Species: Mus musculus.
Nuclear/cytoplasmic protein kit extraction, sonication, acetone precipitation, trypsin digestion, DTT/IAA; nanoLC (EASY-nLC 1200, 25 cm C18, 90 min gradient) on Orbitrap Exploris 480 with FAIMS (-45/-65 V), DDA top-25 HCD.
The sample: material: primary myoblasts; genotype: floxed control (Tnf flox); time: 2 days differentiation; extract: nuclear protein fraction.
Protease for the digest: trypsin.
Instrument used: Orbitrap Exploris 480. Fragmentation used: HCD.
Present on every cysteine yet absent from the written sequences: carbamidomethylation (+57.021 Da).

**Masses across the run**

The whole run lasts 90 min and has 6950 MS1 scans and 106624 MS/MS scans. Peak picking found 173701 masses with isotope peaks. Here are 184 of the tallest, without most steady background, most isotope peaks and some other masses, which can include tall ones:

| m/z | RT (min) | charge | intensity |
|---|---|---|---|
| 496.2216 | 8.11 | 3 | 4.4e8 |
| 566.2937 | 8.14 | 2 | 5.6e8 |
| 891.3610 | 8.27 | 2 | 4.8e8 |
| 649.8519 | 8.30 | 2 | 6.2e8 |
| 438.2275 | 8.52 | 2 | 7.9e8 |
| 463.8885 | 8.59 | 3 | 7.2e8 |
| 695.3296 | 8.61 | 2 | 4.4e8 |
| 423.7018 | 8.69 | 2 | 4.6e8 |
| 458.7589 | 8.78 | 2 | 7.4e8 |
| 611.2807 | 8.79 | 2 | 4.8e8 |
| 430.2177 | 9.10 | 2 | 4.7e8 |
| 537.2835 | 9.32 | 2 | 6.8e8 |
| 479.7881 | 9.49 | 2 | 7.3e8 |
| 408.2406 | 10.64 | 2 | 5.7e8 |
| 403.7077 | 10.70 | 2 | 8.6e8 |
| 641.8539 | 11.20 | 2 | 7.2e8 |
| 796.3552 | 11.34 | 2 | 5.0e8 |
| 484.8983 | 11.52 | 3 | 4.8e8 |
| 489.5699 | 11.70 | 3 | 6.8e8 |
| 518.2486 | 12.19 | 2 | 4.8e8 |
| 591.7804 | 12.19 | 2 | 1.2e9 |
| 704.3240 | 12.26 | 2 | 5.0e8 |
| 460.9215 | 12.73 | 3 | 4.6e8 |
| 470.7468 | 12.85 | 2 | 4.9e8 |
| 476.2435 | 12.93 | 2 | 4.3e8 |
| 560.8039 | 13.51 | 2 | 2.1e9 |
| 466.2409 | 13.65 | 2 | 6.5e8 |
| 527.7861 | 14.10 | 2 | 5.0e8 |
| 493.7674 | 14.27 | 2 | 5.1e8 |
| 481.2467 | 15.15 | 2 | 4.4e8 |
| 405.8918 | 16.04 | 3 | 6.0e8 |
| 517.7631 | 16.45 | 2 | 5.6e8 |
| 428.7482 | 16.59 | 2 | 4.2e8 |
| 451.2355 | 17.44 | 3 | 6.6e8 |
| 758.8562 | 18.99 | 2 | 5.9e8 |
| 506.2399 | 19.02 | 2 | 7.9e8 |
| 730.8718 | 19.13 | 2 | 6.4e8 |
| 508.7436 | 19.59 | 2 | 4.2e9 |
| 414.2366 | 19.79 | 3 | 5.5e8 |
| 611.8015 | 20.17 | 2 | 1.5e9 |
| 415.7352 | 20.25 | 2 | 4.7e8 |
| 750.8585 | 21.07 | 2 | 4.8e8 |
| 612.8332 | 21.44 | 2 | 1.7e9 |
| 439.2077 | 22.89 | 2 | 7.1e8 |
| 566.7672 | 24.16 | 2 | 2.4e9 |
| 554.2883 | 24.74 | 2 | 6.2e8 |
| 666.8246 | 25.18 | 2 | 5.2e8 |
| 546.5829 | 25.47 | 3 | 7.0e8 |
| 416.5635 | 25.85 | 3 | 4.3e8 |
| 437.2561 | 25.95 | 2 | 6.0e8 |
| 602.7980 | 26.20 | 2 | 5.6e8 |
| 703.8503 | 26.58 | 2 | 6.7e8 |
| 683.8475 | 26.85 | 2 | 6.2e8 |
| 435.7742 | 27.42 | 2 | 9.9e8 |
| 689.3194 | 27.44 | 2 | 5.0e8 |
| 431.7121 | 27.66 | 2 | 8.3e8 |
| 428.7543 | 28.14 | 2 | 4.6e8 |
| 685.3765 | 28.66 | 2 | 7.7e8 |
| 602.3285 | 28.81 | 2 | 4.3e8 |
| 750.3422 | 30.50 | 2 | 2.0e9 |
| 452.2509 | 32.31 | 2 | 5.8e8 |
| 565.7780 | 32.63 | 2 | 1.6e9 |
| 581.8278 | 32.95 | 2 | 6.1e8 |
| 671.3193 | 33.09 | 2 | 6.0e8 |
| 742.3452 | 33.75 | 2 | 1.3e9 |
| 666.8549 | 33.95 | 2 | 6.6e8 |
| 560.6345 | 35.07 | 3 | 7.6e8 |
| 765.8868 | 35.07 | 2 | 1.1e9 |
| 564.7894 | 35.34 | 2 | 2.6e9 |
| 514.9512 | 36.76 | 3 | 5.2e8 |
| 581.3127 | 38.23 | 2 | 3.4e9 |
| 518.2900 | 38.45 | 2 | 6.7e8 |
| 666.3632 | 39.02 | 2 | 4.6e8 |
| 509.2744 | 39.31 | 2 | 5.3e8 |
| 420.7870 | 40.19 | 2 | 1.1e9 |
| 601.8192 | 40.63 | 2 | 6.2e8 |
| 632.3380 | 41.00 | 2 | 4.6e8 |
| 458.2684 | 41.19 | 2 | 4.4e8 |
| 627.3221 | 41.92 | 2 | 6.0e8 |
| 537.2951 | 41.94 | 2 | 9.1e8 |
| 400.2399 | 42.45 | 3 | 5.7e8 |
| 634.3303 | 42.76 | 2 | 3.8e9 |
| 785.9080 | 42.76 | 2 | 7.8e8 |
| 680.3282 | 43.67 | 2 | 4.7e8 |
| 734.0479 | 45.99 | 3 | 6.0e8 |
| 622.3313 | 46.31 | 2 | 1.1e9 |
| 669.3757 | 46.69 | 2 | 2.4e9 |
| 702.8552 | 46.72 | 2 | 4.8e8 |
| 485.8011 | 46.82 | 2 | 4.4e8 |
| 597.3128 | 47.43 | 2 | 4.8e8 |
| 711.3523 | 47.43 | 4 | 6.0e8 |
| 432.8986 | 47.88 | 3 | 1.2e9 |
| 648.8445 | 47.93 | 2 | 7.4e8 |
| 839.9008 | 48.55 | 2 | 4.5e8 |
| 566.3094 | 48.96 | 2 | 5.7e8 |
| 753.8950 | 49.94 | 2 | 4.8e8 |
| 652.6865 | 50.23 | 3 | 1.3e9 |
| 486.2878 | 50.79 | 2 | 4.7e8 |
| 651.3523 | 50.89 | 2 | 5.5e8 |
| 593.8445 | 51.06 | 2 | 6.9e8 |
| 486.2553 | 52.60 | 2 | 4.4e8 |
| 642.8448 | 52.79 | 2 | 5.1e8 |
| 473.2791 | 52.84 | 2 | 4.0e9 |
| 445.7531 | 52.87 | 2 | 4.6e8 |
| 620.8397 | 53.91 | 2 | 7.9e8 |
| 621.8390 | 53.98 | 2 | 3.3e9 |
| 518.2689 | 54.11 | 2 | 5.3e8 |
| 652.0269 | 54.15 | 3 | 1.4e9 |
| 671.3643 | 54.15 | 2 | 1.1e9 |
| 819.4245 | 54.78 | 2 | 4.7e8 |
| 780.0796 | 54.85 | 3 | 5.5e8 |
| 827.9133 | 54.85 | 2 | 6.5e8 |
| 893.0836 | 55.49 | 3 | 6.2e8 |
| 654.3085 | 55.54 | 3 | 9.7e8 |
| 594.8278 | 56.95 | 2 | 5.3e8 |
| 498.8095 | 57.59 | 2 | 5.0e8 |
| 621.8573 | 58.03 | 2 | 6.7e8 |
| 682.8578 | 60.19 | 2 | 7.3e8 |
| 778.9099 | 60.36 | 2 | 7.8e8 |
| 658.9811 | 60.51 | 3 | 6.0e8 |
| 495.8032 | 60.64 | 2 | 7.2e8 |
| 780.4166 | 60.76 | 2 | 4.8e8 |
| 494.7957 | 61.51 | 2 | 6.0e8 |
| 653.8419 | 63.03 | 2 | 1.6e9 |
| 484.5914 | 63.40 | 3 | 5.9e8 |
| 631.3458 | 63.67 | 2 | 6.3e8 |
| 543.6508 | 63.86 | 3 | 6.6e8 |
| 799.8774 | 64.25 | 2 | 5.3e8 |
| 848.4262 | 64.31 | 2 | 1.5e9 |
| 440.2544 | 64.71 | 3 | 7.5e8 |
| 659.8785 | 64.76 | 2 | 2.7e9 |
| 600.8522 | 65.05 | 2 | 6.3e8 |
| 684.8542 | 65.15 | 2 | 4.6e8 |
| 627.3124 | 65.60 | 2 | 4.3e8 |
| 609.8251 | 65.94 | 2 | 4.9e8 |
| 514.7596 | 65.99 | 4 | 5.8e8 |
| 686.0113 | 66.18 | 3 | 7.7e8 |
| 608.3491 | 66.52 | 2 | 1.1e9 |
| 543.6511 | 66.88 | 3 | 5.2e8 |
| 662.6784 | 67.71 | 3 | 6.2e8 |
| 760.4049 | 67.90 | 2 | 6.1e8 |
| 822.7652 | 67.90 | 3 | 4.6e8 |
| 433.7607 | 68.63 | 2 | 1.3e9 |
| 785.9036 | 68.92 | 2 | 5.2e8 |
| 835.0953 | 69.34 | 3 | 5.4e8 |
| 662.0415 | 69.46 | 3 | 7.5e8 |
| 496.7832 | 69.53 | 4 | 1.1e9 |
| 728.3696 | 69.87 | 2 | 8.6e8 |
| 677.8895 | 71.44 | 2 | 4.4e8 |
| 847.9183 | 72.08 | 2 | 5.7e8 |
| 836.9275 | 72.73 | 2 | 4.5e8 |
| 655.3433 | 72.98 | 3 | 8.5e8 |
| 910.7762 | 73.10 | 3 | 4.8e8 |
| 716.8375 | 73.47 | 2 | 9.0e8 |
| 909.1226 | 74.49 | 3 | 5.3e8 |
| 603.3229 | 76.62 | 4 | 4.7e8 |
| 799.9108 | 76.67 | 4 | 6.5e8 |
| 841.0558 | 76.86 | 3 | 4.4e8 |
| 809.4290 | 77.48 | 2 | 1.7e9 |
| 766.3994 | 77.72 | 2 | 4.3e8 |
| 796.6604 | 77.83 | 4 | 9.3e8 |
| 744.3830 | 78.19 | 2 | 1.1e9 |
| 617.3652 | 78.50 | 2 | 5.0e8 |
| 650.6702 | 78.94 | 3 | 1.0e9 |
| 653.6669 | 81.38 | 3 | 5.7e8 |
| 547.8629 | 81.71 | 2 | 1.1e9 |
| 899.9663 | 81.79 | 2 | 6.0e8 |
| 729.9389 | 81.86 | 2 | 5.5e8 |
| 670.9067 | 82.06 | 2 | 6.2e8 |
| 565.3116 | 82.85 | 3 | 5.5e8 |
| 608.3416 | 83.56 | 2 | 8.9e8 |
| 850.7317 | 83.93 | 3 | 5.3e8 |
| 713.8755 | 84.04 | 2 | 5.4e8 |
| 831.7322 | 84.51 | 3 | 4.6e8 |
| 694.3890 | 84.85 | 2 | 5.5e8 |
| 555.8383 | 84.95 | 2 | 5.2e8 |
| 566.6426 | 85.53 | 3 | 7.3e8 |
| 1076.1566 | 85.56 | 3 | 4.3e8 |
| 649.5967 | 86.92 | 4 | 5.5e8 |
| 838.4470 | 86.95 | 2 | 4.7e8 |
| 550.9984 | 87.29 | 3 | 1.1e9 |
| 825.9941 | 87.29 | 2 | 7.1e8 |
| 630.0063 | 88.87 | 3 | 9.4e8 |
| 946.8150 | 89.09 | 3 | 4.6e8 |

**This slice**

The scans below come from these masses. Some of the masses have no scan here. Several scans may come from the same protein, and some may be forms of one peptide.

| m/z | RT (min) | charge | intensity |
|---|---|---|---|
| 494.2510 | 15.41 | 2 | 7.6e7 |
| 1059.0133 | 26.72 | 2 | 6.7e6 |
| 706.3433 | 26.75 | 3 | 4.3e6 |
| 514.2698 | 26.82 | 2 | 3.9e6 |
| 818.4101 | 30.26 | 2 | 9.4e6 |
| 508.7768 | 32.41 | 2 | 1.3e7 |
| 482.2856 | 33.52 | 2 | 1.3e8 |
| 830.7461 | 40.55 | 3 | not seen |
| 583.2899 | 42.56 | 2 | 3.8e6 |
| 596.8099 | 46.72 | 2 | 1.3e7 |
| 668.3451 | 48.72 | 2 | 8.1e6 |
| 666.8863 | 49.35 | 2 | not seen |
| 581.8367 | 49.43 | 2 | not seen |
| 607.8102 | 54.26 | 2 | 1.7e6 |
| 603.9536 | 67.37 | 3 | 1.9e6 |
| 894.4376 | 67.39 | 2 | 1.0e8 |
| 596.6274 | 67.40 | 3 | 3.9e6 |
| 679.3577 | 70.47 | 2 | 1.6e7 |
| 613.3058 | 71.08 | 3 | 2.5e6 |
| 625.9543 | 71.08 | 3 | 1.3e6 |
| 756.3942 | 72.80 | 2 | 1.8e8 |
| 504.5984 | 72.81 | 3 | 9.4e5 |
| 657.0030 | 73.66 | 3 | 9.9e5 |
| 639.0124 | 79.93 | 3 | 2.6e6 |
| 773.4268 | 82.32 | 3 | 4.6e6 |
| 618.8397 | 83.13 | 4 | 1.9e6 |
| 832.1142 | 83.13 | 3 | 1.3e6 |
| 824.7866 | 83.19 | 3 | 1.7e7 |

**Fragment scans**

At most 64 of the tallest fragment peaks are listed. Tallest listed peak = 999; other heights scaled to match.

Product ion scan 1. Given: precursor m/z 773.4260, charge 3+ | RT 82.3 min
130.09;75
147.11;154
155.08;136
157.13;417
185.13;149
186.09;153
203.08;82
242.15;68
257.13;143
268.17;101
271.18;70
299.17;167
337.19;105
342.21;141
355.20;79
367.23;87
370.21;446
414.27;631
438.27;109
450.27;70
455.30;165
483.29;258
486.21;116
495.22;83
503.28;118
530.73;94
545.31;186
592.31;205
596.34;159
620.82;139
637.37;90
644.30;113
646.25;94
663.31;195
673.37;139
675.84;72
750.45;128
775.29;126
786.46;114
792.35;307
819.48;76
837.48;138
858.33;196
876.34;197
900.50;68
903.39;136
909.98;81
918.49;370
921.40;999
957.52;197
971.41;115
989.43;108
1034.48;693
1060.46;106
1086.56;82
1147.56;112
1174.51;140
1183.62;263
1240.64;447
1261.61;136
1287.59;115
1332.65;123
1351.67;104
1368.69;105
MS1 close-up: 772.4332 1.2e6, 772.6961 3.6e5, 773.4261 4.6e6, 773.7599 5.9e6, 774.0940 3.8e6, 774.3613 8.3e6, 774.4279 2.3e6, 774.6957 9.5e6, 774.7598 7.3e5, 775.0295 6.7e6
First choice: AIGGALPGISIQGPEGNLQMPGIK
Confidence: 0.99
Other possibilities: -
Annotation: y4 (414.27), y12 (1240.64), b5 (370.21), a2 (157.13), y18^2 (918.49), y11 (1183.62), b6 (483.29), y11^2 (592.31), y9 (957.52), y5 (545.31), b4 (299.17), a6 (455.30), PGISIQ internal (596.34), y1 (147.11), QG internal (186.09), b2 (185.13), a5 (342.21), y6 (673.37), y12^2 (620.82), b10 (837.48), PG internal (155.08), b9 (750.45), y7 (786.46), y13 (1368.69), y6^2 (337.19), y13-17 (1351.67), LPG internal (268.17), b8 (637.37), y10 (1086.56), y18-17^2 (909.98), PGIS internal (355.20), b10-18 (819.48), y1-17 (130.09), y13-18^2 (675.84), a4 (271.18), y8 (900.50), b3 (242.15)

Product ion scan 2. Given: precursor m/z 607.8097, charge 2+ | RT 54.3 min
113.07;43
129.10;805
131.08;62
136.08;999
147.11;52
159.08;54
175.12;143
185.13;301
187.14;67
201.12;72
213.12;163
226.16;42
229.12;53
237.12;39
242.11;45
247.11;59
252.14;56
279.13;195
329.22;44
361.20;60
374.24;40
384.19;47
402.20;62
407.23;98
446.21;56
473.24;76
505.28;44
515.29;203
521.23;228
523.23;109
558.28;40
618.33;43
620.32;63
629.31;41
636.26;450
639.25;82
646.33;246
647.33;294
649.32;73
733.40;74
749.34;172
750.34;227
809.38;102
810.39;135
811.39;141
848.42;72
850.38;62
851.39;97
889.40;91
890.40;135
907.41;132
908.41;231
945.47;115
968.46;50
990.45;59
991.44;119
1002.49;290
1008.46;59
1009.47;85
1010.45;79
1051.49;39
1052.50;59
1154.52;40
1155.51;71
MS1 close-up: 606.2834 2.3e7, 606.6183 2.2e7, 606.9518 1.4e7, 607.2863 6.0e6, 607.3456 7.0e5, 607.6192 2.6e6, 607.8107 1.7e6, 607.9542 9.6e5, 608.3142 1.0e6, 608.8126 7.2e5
First choice: [Delta:H(2)C(2)]-VSGPDLDMNLK
Confidence: 0.70
Other possibilities: -
Annotation: y1-18 (129.10), a2 (185.13), y9 (1002.49), b2 (213.12), y8 (945.47), y8^2 (473.24), y6 (733.40), y7 (848.42), b3-18 (252.14), y1 (147.11), y4 (505.28), y3 (374.24), b10-17 (1051.49)

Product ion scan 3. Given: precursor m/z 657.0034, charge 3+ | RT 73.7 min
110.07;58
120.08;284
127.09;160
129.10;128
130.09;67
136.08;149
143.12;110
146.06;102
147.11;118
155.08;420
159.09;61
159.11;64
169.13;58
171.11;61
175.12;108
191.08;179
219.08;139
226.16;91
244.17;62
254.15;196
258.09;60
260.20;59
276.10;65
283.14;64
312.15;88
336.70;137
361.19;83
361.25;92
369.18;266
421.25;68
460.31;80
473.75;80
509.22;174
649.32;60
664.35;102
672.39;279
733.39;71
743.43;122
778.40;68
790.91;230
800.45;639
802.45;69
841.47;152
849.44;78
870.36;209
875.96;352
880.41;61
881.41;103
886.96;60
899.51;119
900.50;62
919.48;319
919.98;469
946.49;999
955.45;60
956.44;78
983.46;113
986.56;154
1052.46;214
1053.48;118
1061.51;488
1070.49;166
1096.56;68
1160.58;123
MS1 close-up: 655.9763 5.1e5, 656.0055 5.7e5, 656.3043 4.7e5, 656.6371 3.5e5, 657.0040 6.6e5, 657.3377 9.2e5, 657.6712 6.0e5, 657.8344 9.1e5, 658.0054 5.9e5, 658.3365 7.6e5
First choice: MSGIDATTALSVGAPDVTLK and a sodium ion in place of a proton (+21.982 Da), position not fixed by the fragments
Confidence: 0.90
Other possibilities: -
Annotation: y8 (800.45), y19^2 iso1 (919.98), y18^2 (875.96), y19^2 (919.48), y6 (672.39), y16^2 (790.91), b11-18 (1052.46), b9 (870.36), a2 (191.08), b11 (1070.49), y10 (986.56), b2 (219.08), y6^2 (336.70), y1-18 (129.10), y7 (743.43), y9 (899.51), y1 (147.11), b10 (983.46), y3 (361.25), PDV internal (312.15), y4 (460.31), y1-17 (130.09), b3 (276.10), a10 (955.45), b3-18 (258.09), y2 (260.20)

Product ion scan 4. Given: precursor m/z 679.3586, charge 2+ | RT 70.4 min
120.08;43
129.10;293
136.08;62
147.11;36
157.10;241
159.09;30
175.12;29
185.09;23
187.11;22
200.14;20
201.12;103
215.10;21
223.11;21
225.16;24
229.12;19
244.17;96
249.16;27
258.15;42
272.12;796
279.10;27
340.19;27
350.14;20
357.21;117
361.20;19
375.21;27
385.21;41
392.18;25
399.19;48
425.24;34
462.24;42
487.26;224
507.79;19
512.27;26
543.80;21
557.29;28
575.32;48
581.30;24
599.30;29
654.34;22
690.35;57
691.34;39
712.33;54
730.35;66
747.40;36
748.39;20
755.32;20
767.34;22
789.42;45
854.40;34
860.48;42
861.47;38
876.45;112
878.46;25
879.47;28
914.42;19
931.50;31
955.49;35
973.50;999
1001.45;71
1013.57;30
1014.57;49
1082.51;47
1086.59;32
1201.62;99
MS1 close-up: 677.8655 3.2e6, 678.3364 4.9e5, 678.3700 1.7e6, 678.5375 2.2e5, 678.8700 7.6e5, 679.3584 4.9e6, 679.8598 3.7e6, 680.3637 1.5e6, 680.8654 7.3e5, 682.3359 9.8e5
First choice: GVDLPSVDLSMPK
Confidence: 0.99
Other possibilities: -
Annotation: y9 (973.50), b3 (272.12), a2 (129.10), b2 (157.10), y9^2 (487.26), a4 (357.21), y8 (876.45), LS internal (201.12), y11 (1201.62), y2 (244.17), y6 (690.35), PSVD internal (399.19), y5 (575.32), y7 (789.42), y4 (462.24), b4 (385.21), y1 (147.11), y9-18 (955.49), VDLP internal (425.24), y10 (1086.59), y3 (375.21), PSVDL internal (512.27), b9-18 (878.46), PS internal (185.09), SV internal (187.11), y10^2 (543.80), VD internal (215.10), DL internal (229.12)

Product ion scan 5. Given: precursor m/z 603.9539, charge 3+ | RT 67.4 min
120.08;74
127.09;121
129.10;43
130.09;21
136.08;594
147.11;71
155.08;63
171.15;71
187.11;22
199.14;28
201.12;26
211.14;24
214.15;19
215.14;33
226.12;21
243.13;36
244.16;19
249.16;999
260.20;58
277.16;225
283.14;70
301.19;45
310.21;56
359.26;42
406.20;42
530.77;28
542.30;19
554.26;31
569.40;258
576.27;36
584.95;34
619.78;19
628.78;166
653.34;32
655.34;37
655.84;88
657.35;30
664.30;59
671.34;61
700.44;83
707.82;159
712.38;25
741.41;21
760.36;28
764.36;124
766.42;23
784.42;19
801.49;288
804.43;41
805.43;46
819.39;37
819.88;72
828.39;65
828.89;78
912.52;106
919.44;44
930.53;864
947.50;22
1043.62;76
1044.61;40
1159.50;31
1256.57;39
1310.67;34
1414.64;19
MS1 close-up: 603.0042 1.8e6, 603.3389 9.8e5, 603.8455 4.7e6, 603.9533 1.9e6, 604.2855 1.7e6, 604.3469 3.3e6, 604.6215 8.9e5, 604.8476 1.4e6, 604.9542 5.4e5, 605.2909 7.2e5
First choice: unassigned

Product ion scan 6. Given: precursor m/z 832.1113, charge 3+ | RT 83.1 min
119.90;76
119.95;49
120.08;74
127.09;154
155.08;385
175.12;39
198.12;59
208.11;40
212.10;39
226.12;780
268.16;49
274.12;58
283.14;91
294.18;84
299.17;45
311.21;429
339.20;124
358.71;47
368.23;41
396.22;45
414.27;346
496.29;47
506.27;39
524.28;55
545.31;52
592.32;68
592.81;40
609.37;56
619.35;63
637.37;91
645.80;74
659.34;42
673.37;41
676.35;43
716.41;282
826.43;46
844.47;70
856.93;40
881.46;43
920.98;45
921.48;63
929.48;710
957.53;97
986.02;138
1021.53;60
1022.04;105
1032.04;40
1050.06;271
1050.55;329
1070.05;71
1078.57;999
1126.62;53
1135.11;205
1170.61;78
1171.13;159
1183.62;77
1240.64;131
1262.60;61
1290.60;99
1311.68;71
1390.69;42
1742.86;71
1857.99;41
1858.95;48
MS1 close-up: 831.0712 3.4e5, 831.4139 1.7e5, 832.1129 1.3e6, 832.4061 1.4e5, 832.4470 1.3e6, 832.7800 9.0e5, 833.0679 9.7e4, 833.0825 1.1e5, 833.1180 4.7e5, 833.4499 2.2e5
First choice: unidentified

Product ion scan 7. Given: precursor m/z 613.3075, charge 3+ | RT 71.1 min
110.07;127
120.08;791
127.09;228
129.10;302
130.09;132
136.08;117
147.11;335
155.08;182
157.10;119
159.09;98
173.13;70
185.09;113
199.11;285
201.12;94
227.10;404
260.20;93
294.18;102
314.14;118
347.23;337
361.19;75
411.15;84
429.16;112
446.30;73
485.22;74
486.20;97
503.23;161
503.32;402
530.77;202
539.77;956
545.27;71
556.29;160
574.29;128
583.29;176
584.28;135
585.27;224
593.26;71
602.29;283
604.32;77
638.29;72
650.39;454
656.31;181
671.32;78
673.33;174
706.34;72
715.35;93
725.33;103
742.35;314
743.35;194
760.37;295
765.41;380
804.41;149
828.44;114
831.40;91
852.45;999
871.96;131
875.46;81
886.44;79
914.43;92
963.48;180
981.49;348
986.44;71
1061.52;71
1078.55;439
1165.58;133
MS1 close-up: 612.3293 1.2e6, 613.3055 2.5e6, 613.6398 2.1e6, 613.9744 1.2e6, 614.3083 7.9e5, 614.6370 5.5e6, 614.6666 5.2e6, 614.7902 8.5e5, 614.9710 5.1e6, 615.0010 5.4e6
First choice: GPSFNVASPESDFGVSLK
Confidence: 0.99
Other possibilities: -
Annotation: y8 (852.45), y10^2 (539.77), imm F (120.08), y6 (650.39), y10 (1078.55), PE internal (227.10), y5 (503.32), y7 (765.41), y9 (981.49), y3 (347.23), y1 (147.11), b8-18 (742.35), y1-18 (129.10), b8 (760.37), PE-28 internal (199.11), b6 (602.29), a2 (127.09), b6-17 (585.27), y10-18^2 (530.77), b8-17 (743.35), b2 (155.08), b7-17 (656.31), y9-18 (963.48), y11^2 (583.29), b7 (673.33), b5 (503.23), b6-18 (584.28), y11 (1165.58), y1-17 (130.09), y11-18^2 (574.29), GV internal (157.10), SPE internal (314.14), PS internal (185.09), PESD internal (429.16), b5-17 (486.20), SL internal (201.12), y2 (260.20), FNV internal (361.19), b5-18 (485.22), y4 (446.30), PSFNV internal (545.27), y10-17 (1061.52)

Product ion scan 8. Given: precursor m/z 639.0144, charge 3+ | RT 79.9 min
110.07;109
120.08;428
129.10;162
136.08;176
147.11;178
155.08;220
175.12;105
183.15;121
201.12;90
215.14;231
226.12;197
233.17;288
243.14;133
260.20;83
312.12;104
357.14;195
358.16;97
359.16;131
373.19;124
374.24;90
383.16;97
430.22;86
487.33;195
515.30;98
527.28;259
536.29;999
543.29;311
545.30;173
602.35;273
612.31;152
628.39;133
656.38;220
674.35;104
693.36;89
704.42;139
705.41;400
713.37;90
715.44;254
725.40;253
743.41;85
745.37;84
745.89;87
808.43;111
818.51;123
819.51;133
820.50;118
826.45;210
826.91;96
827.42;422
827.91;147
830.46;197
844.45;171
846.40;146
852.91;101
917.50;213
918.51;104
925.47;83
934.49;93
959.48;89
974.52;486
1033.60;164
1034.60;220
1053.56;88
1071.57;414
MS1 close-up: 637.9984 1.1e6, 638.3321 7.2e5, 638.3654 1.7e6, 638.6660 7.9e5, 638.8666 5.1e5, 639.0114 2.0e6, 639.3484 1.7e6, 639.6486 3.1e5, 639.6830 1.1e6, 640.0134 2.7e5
First choice: LPQFGISTPGSDLDINIK
Confidence: 0.99
Other possibilities: -
Annotation: y10^2 (536.29), y9 (974.52), imm F (120.08), b8-17 (827.42), y10 (1071.57), b5 (543.29), y5 (602.35), y10-18^2 (527.28), y6 (715.44), b7-18 (725.40), b6 (656.38), PG internal (155.08), y8 (917.50), b8-18 (826.45), PQ internal (226.12), y7 (830.46), PGSD internal (357.14), y4 (487.33), y1 (147.11), b8 (844.45), y1-18 (129.10), a6 (628.39), PQF internal (373.19), a2 (183.15), a5 (515.30), IS internal (201.12), y3 (374.24), y10-18 (1053.56), b7 (743.41), y2 (260.20)

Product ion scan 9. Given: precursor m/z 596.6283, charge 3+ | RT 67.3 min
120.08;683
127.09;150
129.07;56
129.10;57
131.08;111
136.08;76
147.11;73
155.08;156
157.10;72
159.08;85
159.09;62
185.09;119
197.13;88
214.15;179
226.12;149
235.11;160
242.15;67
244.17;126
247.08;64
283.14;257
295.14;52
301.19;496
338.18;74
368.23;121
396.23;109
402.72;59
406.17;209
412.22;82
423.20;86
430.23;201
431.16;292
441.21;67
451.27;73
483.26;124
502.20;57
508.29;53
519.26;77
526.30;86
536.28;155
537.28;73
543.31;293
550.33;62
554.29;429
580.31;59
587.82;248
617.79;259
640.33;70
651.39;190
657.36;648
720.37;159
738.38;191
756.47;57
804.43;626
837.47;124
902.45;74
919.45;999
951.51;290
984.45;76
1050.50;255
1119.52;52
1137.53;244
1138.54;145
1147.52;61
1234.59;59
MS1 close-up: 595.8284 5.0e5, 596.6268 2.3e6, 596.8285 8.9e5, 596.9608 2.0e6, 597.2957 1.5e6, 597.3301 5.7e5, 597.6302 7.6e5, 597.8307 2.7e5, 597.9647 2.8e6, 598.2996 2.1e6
First choice: GPQISAPSMDFNLEGPK
Confidence: 0.98
Other possibilities: -
Annotation: y8 (919.45), imm F (120.08), y6 (657.36), y7 (804.43), y3 (301.19), b6 (554.29), y5 (543.31), PSMD internal (431.16), y11^2 (617.79), b3 (283.14), y9 (1050.50), y10 (1137.53), y4 (430.23), b8 (738.38), QI-28 internal (214.15), b8-18 (720.37), b2 (155.08), b6-18 (536.28), a2 (127.09), PQ internal (226.12), y2 (244.17), b5 (483.26), a4 (368.23), PS internal (185.09), SA-28 internal (131.08), b4 (396.23), a6 (526.30), SA internal (159.08), y4-18 (412.22), b10 (984.45), y1 (147.11), PS-28 internal (157.10), y6-17 (640.33), QI internal (242.15), MD internal (247.08), y7^2 (402.72), y1-18 (129.10), y10-18 (1119.52)

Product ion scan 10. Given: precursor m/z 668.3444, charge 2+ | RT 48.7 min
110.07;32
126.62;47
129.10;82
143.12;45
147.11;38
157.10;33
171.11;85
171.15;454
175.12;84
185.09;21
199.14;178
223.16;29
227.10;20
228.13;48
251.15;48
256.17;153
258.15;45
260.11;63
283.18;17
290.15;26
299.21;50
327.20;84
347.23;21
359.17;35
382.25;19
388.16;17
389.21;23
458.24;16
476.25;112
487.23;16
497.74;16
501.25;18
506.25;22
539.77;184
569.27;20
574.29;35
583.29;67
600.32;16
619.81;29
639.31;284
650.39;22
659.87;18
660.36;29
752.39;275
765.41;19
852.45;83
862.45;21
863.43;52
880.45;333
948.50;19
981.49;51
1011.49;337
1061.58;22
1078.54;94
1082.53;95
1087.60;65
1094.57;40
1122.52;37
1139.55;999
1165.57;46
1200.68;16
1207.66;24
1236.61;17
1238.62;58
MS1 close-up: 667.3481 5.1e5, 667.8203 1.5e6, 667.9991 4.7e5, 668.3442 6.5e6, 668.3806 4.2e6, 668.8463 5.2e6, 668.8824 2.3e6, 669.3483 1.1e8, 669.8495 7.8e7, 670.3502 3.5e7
Against scan 7, this peptide measures about 502.23 Da lighter. Recurring here: that scan's y6, y7, y8, y9, y10, y10^2, y11 and y11^2. Shifted by that mass: that scan's b8 to 258.15 (b3 here).
First choice: VASPESDFGVSLK
Confidence: 0.99
Other possibilities: -
Annotation: y10^2 (539.77), y10 (1078.54), b2 (171.11), y8 (852.45), y1-18 (129.10), y11^2 (583.29), y9 (981.49), y11 (1165.57), b3 (258.15), a2 (143.12), y1 (147.11), y11-18^2 (574.29), y6 (650.39), y3 (347.23), y7 (765.41), y12 (1236.61)

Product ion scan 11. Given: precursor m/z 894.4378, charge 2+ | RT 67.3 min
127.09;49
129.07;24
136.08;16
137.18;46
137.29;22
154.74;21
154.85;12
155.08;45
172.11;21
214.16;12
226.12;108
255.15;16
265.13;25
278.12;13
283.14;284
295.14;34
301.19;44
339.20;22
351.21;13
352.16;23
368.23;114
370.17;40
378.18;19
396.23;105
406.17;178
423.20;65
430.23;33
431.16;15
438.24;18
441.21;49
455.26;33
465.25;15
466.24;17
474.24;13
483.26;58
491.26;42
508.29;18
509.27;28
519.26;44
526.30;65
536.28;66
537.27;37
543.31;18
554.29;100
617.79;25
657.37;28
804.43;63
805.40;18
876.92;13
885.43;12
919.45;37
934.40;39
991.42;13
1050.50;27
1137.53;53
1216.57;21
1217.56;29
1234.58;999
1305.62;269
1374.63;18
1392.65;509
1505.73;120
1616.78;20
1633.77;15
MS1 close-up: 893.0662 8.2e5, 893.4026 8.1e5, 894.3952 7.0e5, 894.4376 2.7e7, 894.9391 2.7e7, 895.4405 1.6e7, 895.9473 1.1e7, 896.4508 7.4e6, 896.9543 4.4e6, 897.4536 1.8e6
The same neutral mass as scan 9, at another charge and at about the same time. Shared peaks include that scan's y3, y4, y5, y7, y8, y9, y10 and y11^2.
First choice: GPQISAPSMDFNLEGPK
Confidence: 0.99
Other possibilities: -
Annotation: y11 (1234.58), y13 (1392.65), b3 (283.14), y12 (1305.62), y14 (1505.73), a4 (368.23), PQ internal (226.12), b4 (396.23), b6 (554.29), b6-18 (536.28), a6 (526.30), y7 (804.43), b5 (483.26), y10 (1137.53), a2 (127.09), b2 (155.08), y3 (301.19), y8 (919.45), b6-17 (537.27), a5 (455.26), y4 (430.23), y11-17 (1217.56), y9 (1050.50), y11^2 (617.79), b3-18 (265.13), PQI internal (339.20), y11-18 (1216.57), y5 (543.31), y13-18 (1374.63), a3 (255.15), b5-18 (465.25), PSMD internal (431.16), p-18^2 (885.43)

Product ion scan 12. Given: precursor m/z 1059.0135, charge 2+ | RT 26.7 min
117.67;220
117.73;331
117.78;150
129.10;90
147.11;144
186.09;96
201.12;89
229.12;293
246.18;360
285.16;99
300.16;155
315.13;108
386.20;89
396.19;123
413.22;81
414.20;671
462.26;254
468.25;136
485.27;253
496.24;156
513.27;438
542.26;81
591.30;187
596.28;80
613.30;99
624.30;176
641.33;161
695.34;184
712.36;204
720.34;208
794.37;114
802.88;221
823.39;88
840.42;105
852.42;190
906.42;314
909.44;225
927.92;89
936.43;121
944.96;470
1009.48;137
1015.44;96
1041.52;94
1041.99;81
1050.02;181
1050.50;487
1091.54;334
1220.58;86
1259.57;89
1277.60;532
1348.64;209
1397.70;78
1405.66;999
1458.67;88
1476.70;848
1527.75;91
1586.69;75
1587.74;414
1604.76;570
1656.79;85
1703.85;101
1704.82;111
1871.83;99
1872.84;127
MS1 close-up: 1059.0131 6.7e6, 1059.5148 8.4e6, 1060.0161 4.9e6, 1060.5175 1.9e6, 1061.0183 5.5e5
First choice: VEANVQAGAGEGKWEESEVK
Confidence: 0.99
Other possibilities: -
Annotation: y13 (1405.66), y14 (1476.70), b4 (414.20), y15 (1604.76), y11 (1277.60), p-17^2 (1050.50), y18^2 (944.96), b5 (513.27), y15-17 (1587.74), y2 (246.18), y9 (1091.54), y7 (906.42), b2 (229.12), y4 (462.26), a5 (485.27), y17^2 (909.44), y15^2 (802.88), y12 (1348.64), y6 (720.34), b7 (712.36), y16^2 (852.42), y5 (591.30), b7-17 (695.34), b6-17 (624.30), b6 (641.33), b5-17 (496.24), b3 (300.16), y1 (147.11), y19^2 (1009.48), b18 iso1 (1872.84), b4-18 (396.19), b18^2 (936.43), y15-17^2 (794.37), EAN internal (315.13), b9 (840.42), b18 (1871.83), ANV internal (285.16), AN internal (186.09), y1-18 (129.10), b18-17^2 (927.92), a2 (201.12), a4 (386.20), y10 (1220.58), ANVQ internal (413.22)

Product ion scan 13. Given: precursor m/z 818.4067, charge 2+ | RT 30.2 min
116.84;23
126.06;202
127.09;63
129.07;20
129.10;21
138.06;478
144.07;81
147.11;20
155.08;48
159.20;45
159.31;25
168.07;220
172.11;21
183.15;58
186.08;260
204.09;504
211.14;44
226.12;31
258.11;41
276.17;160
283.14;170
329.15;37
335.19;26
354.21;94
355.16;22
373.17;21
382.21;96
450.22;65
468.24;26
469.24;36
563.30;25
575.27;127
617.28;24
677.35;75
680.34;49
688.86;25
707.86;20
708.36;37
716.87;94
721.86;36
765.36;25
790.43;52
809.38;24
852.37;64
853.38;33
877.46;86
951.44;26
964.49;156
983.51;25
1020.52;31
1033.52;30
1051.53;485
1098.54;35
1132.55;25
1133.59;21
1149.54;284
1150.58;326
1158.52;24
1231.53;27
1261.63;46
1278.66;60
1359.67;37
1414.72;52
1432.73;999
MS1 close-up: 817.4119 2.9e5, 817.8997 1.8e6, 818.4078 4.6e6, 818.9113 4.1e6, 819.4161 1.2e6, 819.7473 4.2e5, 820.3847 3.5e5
First choice: GPQVSSSLNLDTSK with O-linked sugar of composition HexNAc1 (+203.079 Da); the site is not settled
Confidence: 0.90
Other possibilities: -
Annotation: Y0 (1432.73), HexNAc (204.09), y10 (1051.53), HexNAc fragment (138.06), y11 (1150.58), HexNAc-H2O (186.08), HexNAc-2H2O (168.07), b3 (283.14), y9 (964.49), b4 (382.21), a4 (354.21), Y0^2 (716.87), y8 (877.46), HexNAc fragment (144.07), y6 (677.35), y4 (450.22), a2 (127.09), y12 (1278.66), y7 (790.43), b2 (155.08), y12-17 (1261.63), b5 (469.24), b11 (1098.54), PQ internal (226.12), y10-18 (1033.52), y3 (335.19), b10 (983.51), y5 (563.30), y11-17 (1133.59), y1-18 (129.10), y1 (147.11)

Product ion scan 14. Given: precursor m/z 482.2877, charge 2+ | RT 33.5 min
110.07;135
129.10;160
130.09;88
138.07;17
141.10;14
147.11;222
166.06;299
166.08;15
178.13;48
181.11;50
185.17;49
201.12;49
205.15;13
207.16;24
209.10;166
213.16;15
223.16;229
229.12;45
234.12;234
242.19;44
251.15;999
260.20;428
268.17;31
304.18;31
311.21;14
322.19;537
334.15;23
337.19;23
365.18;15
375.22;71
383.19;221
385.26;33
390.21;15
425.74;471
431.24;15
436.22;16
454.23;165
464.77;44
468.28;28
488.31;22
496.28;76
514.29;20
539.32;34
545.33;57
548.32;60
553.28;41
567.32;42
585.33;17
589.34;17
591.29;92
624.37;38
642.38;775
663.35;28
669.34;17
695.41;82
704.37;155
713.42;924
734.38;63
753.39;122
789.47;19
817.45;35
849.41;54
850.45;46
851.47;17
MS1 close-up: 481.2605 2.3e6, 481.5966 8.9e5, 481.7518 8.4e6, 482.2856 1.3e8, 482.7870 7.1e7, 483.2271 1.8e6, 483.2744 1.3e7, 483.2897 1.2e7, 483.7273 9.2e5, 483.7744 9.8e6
First choice: LHAPGLDLK
Confidence: 0.99
Other possibilities: -
Annotation: b2 (251.15), y7 (713.42), y6 (642.38), b3 (322.19), y8^2 (425.74), y2 (260.20), a2 (223.16), y1 (147.11), PGLD internal (383.19), HA internal (209.10), y1-18 (129.10), b7 (704.37), imm H (110.07), y1-17 (130.09), y7-18 (695.41), PGLDL internal (496.28), y3 (375.22), y5 (545.33), HA-28 internal (181.11), y2-18 (242.19), y6-18 (624.37), b8 (817.45), PGL internal (268.17), b3-18 (304.18), y4 (488.31), a8 (789.47)
Probable second peptide in the scan: LDADYPLR/2 at m/z 481.75, with b2 (229.12), y3 (385.26), y4 (548.32), y5 (663.35), y6 (734.38), y7 (849.41)

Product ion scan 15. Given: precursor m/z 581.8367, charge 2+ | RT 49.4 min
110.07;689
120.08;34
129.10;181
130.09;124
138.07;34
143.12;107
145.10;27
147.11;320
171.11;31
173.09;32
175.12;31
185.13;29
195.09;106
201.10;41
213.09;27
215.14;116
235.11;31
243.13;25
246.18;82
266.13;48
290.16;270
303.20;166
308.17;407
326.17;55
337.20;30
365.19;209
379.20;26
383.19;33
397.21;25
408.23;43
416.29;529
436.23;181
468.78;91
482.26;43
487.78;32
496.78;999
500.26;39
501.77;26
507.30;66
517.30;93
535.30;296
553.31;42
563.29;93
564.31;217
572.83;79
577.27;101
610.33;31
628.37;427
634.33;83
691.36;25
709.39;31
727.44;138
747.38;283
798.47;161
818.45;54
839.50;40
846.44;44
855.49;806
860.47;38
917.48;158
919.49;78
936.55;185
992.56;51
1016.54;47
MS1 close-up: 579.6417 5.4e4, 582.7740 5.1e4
First choice: GLHGAVPDIGVK
Confidence: 0.99
Other possibilities: -
Annotation: y10^2 (496.78), y9 (855.49), imm H (110.07), y4 (416.29), y6 (628.37), b3 (308.17), y1 (147.11), b6 (535.30), b8 (747.38), b3-18 (290.16), b4 (365.19), b5 (436.23), y1-18 (129.10), y3 (303.20), y8 (798.47), b10 (917.48), y7 (727.44), y1-17 (130.09), a2 (143.12), HG internal (195.09), y2 (246.18), p-18^2 (572.83), a6 (507.30), PDI internal (326.17), y10 (992.56), HGA internal (266.13), PDIGV internal (482.26), a5 (408.23), b9 (860.47), AVPD internal (383.19), y10-18^2 (487.78), b2 (171.11), a4 (337.20), PD internal (213.09)

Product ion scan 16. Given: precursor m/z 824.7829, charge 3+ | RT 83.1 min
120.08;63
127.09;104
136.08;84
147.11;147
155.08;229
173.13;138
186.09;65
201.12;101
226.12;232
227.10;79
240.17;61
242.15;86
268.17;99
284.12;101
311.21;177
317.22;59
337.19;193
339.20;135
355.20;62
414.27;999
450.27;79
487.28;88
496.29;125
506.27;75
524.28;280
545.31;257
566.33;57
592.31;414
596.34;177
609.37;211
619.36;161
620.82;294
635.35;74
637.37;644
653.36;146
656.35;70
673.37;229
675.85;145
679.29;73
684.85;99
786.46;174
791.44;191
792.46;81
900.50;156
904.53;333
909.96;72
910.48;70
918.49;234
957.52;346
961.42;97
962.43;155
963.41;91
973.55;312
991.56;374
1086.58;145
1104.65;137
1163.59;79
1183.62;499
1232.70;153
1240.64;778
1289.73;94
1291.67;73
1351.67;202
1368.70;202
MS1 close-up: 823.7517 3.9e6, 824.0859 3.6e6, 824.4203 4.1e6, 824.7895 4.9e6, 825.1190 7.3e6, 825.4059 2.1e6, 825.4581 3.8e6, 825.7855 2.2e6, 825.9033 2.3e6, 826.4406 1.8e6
Against scan 1, this peptide measures about 154.07 Da heavier. Recurring here: scan 1's y8, y9, y11, y11^2, y12, y12^2, y13 and y18^2. Moved by the same mass: scan 1's b2 to 339.20 (b4 here), b5 to 524.28 (b7 here), b6 to 637.37 (b8 here), b8 to 791.44 (b10 here), b9 to 904.53 (b11 here).
First choice: GPAIGGALPGISIQGPEGNLQMPGIK
Confidence: 0.98
Other possibilities: -
Annotation: y4 (414.27), y12 (1240.64), b8 (637.37), y11 (1183.62), y11^2 (592.31), b12 (991.56), y9 (957.52), b11 (904.53), b12-18 (973.55), y12^2 (620.82), b7 (524.28), y5 (545.31), y18^2 (918.49), b3 (226.12), y6 (673.37), b2 (155.08), a8 (609.37), y13-17 (1351.67), y13 (1368.70), y6^2 (337.19), b10 (791.44), a4 (311.21), PGISIQ internal (596.34), y7 (786.46), b8-18 (619.36), y8 (900.50), b14 (1232.70), y1 (147.11), y13-18^2 (675.85), IS-28 internal (173.13), b13 (1104.65), b4 (339.20), a7 (496.29), a2 (127.09), GPE internal (284.12), IS internal (201.12), LPG internal (268.17), y13^2 (684.85), b15 (1289.73), IQ internal (242.15), PE internal (227.10), b7-18 (506.27), y6-17 (656.35), QG internal (186.09), PGIS internal (355.20), y3 (317.22)

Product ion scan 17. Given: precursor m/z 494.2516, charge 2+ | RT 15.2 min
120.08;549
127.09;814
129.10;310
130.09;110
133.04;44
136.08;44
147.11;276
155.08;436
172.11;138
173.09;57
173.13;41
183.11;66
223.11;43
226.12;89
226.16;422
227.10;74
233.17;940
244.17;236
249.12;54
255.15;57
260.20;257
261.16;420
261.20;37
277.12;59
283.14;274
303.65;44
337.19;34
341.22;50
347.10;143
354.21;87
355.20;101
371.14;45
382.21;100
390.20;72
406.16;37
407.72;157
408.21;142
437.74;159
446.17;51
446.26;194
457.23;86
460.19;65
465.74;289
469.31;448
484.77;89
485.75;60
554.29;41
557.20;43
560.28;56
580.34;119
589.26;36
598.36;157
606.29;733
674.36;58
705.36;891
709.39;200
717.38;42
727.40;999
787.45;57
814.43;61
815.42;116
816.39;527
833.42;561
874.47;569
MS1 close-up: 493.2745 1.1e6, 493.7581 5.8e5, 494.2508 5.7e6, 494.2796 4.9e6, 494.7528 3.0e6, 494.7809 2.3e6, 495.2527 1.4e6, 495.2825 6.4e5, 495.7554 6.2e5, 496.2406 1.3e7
First choice: GPQVCGELK
Confidence: 0.99
Other possibilities: -
Annotation: y6 (705.36), a2 (127.09), y5 (606.29), y7 (833.42), y7-17 (816.39), b2 (155.08), y1-18 (129.10), y8^2 (465.74), y1 (147.11), b3 (283.14), y2 (260.20), y4 (446.26), CGE internal (347.10), y1-17 (130.09), b4 (382.21), PQ internal (226.12), a4 (354.21), y8-17^2 (457.23), CGEL internal (460.19), a3 (255.15), VCGE internal (446.17), imm C(cam) (133.04), y5^2 (303.65), y5-17 (589.26)

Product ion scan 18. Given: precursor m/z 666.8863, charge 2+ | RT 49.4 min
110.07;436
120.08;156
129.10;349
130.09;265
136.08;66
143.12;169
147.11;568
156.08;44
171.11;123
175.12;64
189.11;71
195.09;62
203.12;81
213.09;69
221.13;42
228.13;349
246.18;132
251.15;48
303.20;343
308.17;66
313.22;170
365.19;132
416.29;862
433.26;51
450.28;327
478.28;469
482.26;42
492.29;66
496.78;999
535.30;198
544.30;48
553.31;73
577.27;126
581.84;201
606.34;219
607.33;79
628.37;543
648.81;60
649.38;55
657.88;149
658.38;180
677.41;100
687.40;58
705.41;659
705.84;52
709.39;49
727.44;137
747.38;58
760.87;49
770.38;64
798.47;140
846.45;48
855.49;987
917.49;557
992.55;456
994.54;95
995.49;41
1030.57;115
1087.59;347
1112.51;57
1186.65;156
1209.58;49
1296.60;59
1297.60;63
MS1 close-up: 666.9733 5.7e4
Relative to scan 15, this peptide measures about 170.10 Da heavier. Recurring here: scan 15's y3, y4, y6, y7, y8, y9, y10 and y10^2. Moved by the same mass: that scan's b3 to 478.28 (b5 here), b4 to 535.30 (b6 here), b5 to 606.34 (b7 here), b6 to 705.41 (b8 here), b8 to 917.49 (b10 here).
First choice: GLGLHGAVPDIGVK
Confidence: 0.99
Other possibilities: -
Annotation: y10^2 (496.78), y9 (855.49), y4 (416.29), b8 (705.41), y1 (147.11), b10 (917.49), y6 (628.37), b5 (478.28), y10 (992.55), imm H (110.07), y1-18 (129.10), b3 (228.13), b12 (1087.59), y3 (303.20), a5 (450.28), y1-17 (130.09), b7 (606.34), y12^2 (581.84), b6 (535.30), p-18^2 iso1 (658.38), a2 (143.12), b13 (1186.65), p-18^2 (657.88), y8 (798.47), y7 (727.44), y2 (246.18), GLHG internal (365.19), b2 (171.11), b11 (1030.57), a8 (677.41), PD internal (213.09), GLH internal (308.17), HG internal (195.09), b8-18 (687.40), b12^2 (544.30), LH internal (251.15), PDIGV internal (482.26)

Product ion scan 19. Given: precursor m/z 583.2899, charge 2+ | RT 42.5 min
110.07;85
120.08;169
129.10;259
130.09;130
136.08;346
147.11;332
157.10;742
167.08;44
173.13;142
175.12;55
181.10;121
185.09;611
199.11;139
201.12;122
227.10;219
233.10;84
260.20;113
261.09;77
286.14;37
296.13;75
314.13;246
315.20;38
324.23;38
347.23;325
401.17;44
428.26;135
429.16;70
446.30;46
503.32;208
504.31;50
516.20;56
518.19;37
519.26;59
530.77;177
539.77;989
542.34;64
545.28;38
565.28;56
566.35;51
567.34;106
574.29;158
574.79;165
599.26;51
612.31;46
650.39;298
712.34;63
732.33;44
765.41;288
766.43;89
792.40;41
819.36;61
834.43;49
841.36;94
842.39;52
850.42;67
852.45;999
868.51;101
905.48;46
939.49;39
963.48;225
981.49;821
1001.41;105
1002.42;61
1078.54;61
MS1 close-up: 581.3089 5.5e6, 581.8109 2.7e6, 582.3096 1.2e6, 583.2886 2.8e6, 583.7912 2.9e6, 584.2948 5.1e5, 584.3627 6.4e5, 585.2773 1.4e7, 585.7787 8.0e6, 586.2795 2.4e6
Relative to scan 10, this peptide measures about 170.11 Da lighter. The peaks in common include that scan's y1, y3, y6, y7, y8, y9, y10 and y10^2.
First choice: SPESDFGVSLK
Confidence: 0.99
Other possibilities: -
Annotation: y8 (852.45), y10^2 (539.77), y9 (981.49), a2 (157.10), b2 (185.09), y1 (147.11), y3 (347.23), y6 (650.39), y7 (765.41), y1-18 (129.10), b3 (314.13), y9-18 (963.48), PE internal (227.10), y5 (503.32), y10-18^2 (530.77), imm F (120.08), p-18^2 iso1 (574.79), p-18^2 (574.29), SL-28 internal (173.13), PE-28 internal (199.11), y1-17 (130.09), SL internal (201.12), y2 (260.20), b3-18 (296.13), PESD internal (429.16), y10 (1078.54), b8 (819.36), b5 (516.20), y8-18 (834.43), y4 (446.30), b4 (401.17), b2-18 (167.08), a3 (286.14)

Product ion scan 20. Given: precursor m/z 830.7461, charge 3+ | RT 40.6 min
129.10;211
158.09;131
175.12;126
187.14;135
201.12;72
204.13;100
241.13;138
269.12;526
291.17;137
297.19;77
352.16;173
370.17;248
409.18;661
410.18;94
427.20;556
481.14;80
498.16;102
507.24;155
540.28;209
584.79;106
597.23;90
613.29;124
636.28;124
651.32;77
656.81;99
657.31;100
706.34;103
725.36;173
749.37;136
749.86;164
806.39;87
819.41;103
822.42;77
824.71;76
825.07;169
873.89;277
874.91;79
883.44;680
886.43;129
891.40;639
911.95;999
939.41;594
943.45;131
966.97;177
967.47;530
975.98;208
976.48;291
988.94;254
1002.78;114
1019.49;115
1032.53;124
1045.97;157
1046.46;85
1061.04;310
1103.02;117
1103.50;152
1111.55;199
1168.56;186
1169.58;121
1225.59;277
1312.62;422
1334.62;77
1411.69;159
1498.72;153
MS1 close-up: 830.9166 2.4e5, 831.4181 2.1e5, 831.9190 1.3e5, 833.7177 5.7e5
First choice: [Delta:H(2)C(2)]-GGQTGLQGPGLSVSGPQGHLESESGK
Confidence: 0.90
Other possibilities: -
Annotation: y19^2 (911.95), y18^2 (883.44), b5-18 (409.18), b5 (427.20), y20-17^2 (967.47), b3 (269.12), y13 (1312.62), y22^2 (1061.04), y20^2 iso1 (976.48), y12 (1225.59), b4 (370.17), y1-18 (129.10), b6 (540.28), y20^2 (975.98), y23^2 (1111.55), y11 (1168.56), y20-18^2 (966.97), b8 (725.36), b4-18 (352.16), p-17^3 (825.07), y15^2 (749.86), y14 (1411.69), y5 (507.24), y15 (1498.72), a3 (241.13), y3 (291.17), y7 (749.37), y9 (943.45), y8 (886.43), y12^2 (613.29), y6 (636.28), y21^2 (1032.53), y11^2 (584.79), y14^2 (706.34), y13^2 iso1 (657.31), y2 (204.13), y13^2 (656.81), y16^2 (806.39), y18-17^2 (874.91), b7-17 (651.32), b9 (822.42), LS internal (201.12)

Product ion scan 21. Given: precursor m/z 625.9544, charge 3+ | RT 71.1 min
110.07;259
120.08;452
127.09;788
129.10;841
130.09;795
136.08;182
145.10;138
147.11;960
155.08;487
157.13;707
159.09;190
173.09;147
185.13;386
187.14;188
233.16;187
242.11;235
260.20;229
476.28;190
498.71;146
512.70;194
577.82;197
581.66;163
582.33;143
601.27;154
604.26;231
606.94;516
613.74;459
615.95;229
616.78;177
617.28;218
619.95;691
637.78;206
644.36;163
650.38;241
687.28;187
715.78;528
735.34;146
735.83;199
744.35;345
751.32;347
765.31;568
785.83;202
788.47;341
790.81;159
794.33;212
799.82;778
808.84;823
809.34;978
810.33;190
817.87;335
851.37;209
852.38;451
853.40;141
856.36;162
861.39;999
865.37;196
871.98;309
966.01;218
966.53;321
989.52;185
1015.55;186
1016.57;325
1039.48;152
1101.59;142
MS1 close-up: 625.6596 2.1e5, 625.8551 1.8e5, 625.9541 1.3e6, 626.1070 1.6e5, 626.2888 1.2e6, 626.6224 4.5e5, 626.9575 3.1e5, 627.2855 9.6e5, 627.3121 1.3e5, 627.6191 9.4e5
First choice: GPSFNVASPESDFGVSLK + a calcium ion in place of two protons (+37.947 Da) (site open)
Confidence: 0.40
Other possibilities: -
Annotation: y16^2 (861.39), y1 (147.11), y1-18 (129.10), y1-17 (130.09), a2 (127.09), p-18^3 (619.95), y17^3 (606.94), b2 (155.08), imm F (120.08), y16-18^2 (852.38), y14^2 (744.35), y15^2 (817.87), y6 (650.38), b3 (242.11), y2 (260.20), y12^2 (637.78), y14-17^2 (735.83), y14-18^2 (735.34)

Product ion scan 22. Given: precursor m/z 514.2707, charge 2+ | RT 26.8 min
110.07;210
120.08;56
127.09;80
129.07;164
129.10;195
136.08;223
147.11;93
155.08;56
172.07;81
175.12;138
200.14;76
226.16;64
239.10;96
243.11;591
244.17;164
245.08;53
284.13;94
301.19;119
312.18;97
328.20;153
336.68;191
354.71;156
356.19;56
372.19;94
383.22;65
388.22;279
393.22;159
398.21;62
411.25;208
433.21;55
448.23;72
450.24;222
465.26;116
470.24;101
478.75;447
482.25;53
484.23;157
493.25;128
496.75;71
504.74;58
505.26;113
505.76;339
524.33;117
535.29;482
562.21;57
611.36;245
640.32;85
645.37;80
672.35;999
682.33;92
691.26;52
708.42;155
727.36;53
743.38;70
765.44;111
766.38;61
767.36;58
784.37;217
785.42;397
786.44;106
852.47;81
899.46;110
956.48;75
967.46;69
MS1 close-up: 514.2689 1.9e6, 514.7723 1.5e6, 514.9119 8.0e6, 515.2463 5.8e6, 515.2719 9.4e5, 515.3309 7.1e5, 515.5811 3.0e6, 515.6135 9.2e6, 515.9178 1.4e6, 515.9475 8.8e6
First choice: AGNLHFSGPK
Confidence: 0.99
Other possibilities: -
Annotation: y6 (672.35), b3 (243.11), y5 (535.29), y9^2 (478.75), p-17^2 (505.76), y4 (388.22), y8^2 (450.24), b8 (784.37), imm H (110.07), y1-18 (129.10), y6^2 (336.68), y2 (244.17), b2 (129.07), y7^2 (393.22), a4 (328.20), b5 (493.25), y3 (301.19), a5 (465.26), p-18^2 (505.26), y9-17^2 (470.24), y1 (147.11), b6 (640.32), GN internal (172.07), GP-28 internal (127.09), y2-18 (226.16), b4 (356.19), GP internal (155.08), imm F (120.08), b7 (727.36)

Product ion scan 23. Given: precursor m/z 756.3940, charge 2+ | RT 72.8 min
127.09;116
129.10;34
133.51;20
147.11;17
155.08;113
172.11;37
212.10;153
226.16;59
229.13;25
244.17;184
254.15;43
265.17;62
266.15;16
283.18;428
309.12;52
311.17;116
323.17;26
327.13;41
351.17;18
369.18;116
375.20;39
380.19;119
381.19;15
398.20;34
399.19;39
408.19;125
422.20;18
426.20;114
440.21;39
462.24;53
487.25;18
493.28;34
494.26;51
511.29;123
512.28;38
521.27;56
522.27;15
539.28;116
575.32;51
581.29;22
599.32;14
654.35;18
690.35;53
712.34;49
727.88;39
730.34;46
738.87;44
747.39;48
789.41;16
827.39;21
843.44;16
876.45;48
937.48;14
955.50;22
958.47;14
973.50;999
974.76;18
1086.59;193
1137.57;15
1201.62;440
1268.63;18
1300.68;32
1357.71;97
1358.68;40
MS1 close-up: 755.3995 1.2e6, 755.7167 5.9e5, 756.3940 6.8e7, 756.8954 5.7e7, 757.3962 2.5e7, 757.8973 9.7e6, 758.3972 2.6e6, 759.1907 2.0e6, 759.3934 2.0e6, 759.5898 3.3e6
Relative to scan 4, the neutral mass is about 154.07 Da heavier. The peaks in common include scan 4's y5, y6, y7, y8, y9, y9^2, y10 and y11. Shifted by that mass: scan 4's b2 to 311.17 (b4 here), b3 to 426.20 (b5 here), b4 to 539.28 (b6 here).
First choice: GPGVDLPSVDLSMPK
Confidence: 0.99
Other possibilities: -
Annotation: y9 (973.50), y11 (1201.62), a4 (283.18), y10 (1086.59), y2 (244.17), b3 (212.10), b5-18 (408.19), a6 (511.29), a2 (127.09), PGVD internal (369.18), b6 (539.28), b4 (311.17), b5 (426.20), b2 (155.08), y13 (1357.71), y2-18 (226.16), b6-18 (521.27), y6 (690.35), y4 (462.24), y5 (575.32), y8 (876.45), p-18^2 (747.39), PGV internal (254.15), PSVD internal (399.19), y3 (375.20), y14^2 (727.88), a5 (398.20), y1-18 (129.10), y12 (1300.68), y9-18 (955.50), b13 (1268.63), y9^2 (487.25), y1 (147.11), y7 (789.41), b12 (1137.57), b10 (937.48)

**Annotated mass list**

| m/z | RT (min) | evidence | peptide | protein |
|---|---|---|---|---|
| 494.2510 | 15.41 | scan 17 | GPQVCGELK | Ahnak |
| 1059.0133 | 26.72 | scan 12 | VEANVQAGAGEGKWEESEVK | Ahnak |
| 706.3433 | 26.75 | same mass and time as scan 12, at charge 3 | VEANVQAGAGEGKWEESEVK | Ahnak |
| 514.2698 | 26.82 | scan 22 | AGNLHFSGPK | Ahnak |
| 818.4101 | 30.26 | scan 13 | GPQVSSSLNLDTSK, carrying O-linked sugar of composition HexNAc1 (+203.079 Da) at an undetermined site | Ahnak |
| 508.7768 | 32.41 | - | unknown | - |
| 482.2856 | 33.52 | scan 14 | LHAPGLDLK | Ahnak |
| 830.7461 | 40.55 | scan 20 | [Delta:H(2)C(2)]-GGQTGLQGPGLSVSGPQGHLESESGK | Ahnak |
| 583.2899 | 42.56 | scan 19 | SPESDFGVSLK | Ahnak |
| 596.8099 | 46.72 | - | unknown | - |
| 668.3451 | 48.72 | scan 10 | VASPESDFGVSLK | Ahnak |
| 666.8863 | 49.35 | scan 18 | GLGLHGAVPDIGVK | Ahnak |
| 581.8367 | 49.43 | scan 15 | GLHGAVPDIGVK | Ahnak |
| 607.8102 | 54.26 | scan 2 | [Delta:H(2)C(2)]-VSGPDLDMNLK (uncertain) | Ahnak, if the peptide is right |
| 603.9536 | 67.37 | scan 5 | unknown | - |
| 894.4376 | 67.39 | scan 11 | GPQISAPSMDFNLEGPK | Ahnak |
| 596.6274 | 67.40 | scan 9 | GPQISAPSMDFNLEGPK | Ahnak |
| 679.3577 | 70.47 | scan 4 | GVDLPSVDLSMPK | Ahnak |
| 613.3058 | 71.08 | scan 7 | GPSFNVASPESDFGVSLK | Ahnak |
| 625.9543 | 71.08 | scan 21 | GPSFNVASPESDFGVSLK plus a calcium ion in place of two protons (+37.947 Da), site not determined (only a guess) | Ahnak, if the peptide is right |
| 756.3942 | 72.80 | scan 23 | GPGVDLPSVDLSMPK | Ahnak |
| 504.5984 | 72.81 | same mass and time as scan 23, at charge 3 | GPGVDLPSVDLSMPK | Ahnak |
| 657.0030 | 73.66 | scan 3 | MSGIDATTALSVGAPDVTLK, carrying a sodium ion in place of a proton (+21.982 Da) at an undetermined site | Ahnak |
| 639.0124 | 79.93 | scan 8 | LPQFGISTPGSDLDINIK | Ahnak |
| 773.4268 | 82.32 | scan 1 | AIGGALPGISIQGPEGNLQMPGIK | Ahnak |
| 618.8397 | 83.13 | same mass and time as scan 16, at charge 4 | GPAIGGALPGISIQGPEGNLQMPGIK | Ahnak |
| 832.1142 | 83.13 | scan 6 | unknown | - |
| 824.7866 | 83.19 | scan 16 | GPAIGGALPGISIQGPEGNLQMPGIK | Ahnak |

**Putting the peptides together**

- Scans 1, 3, 4, 7, 8, 9, 10, 11, 12, 13, 14, 15, 16, 17, 18, 19, 20, 22 and 23: 18 peptides of AHNAK nucleoprotein (Ahnak, E9Q616). These scans cover residues 5062-5076, 5104-5112, 5127-5146, 5188-5214, 5224-5240, 5253-5278, 5304-5335, 5372-5385, 5387-5396, 5403-5428 and 5460-5479 of its 5656 residues. Scans 2 and 21 may belong here too.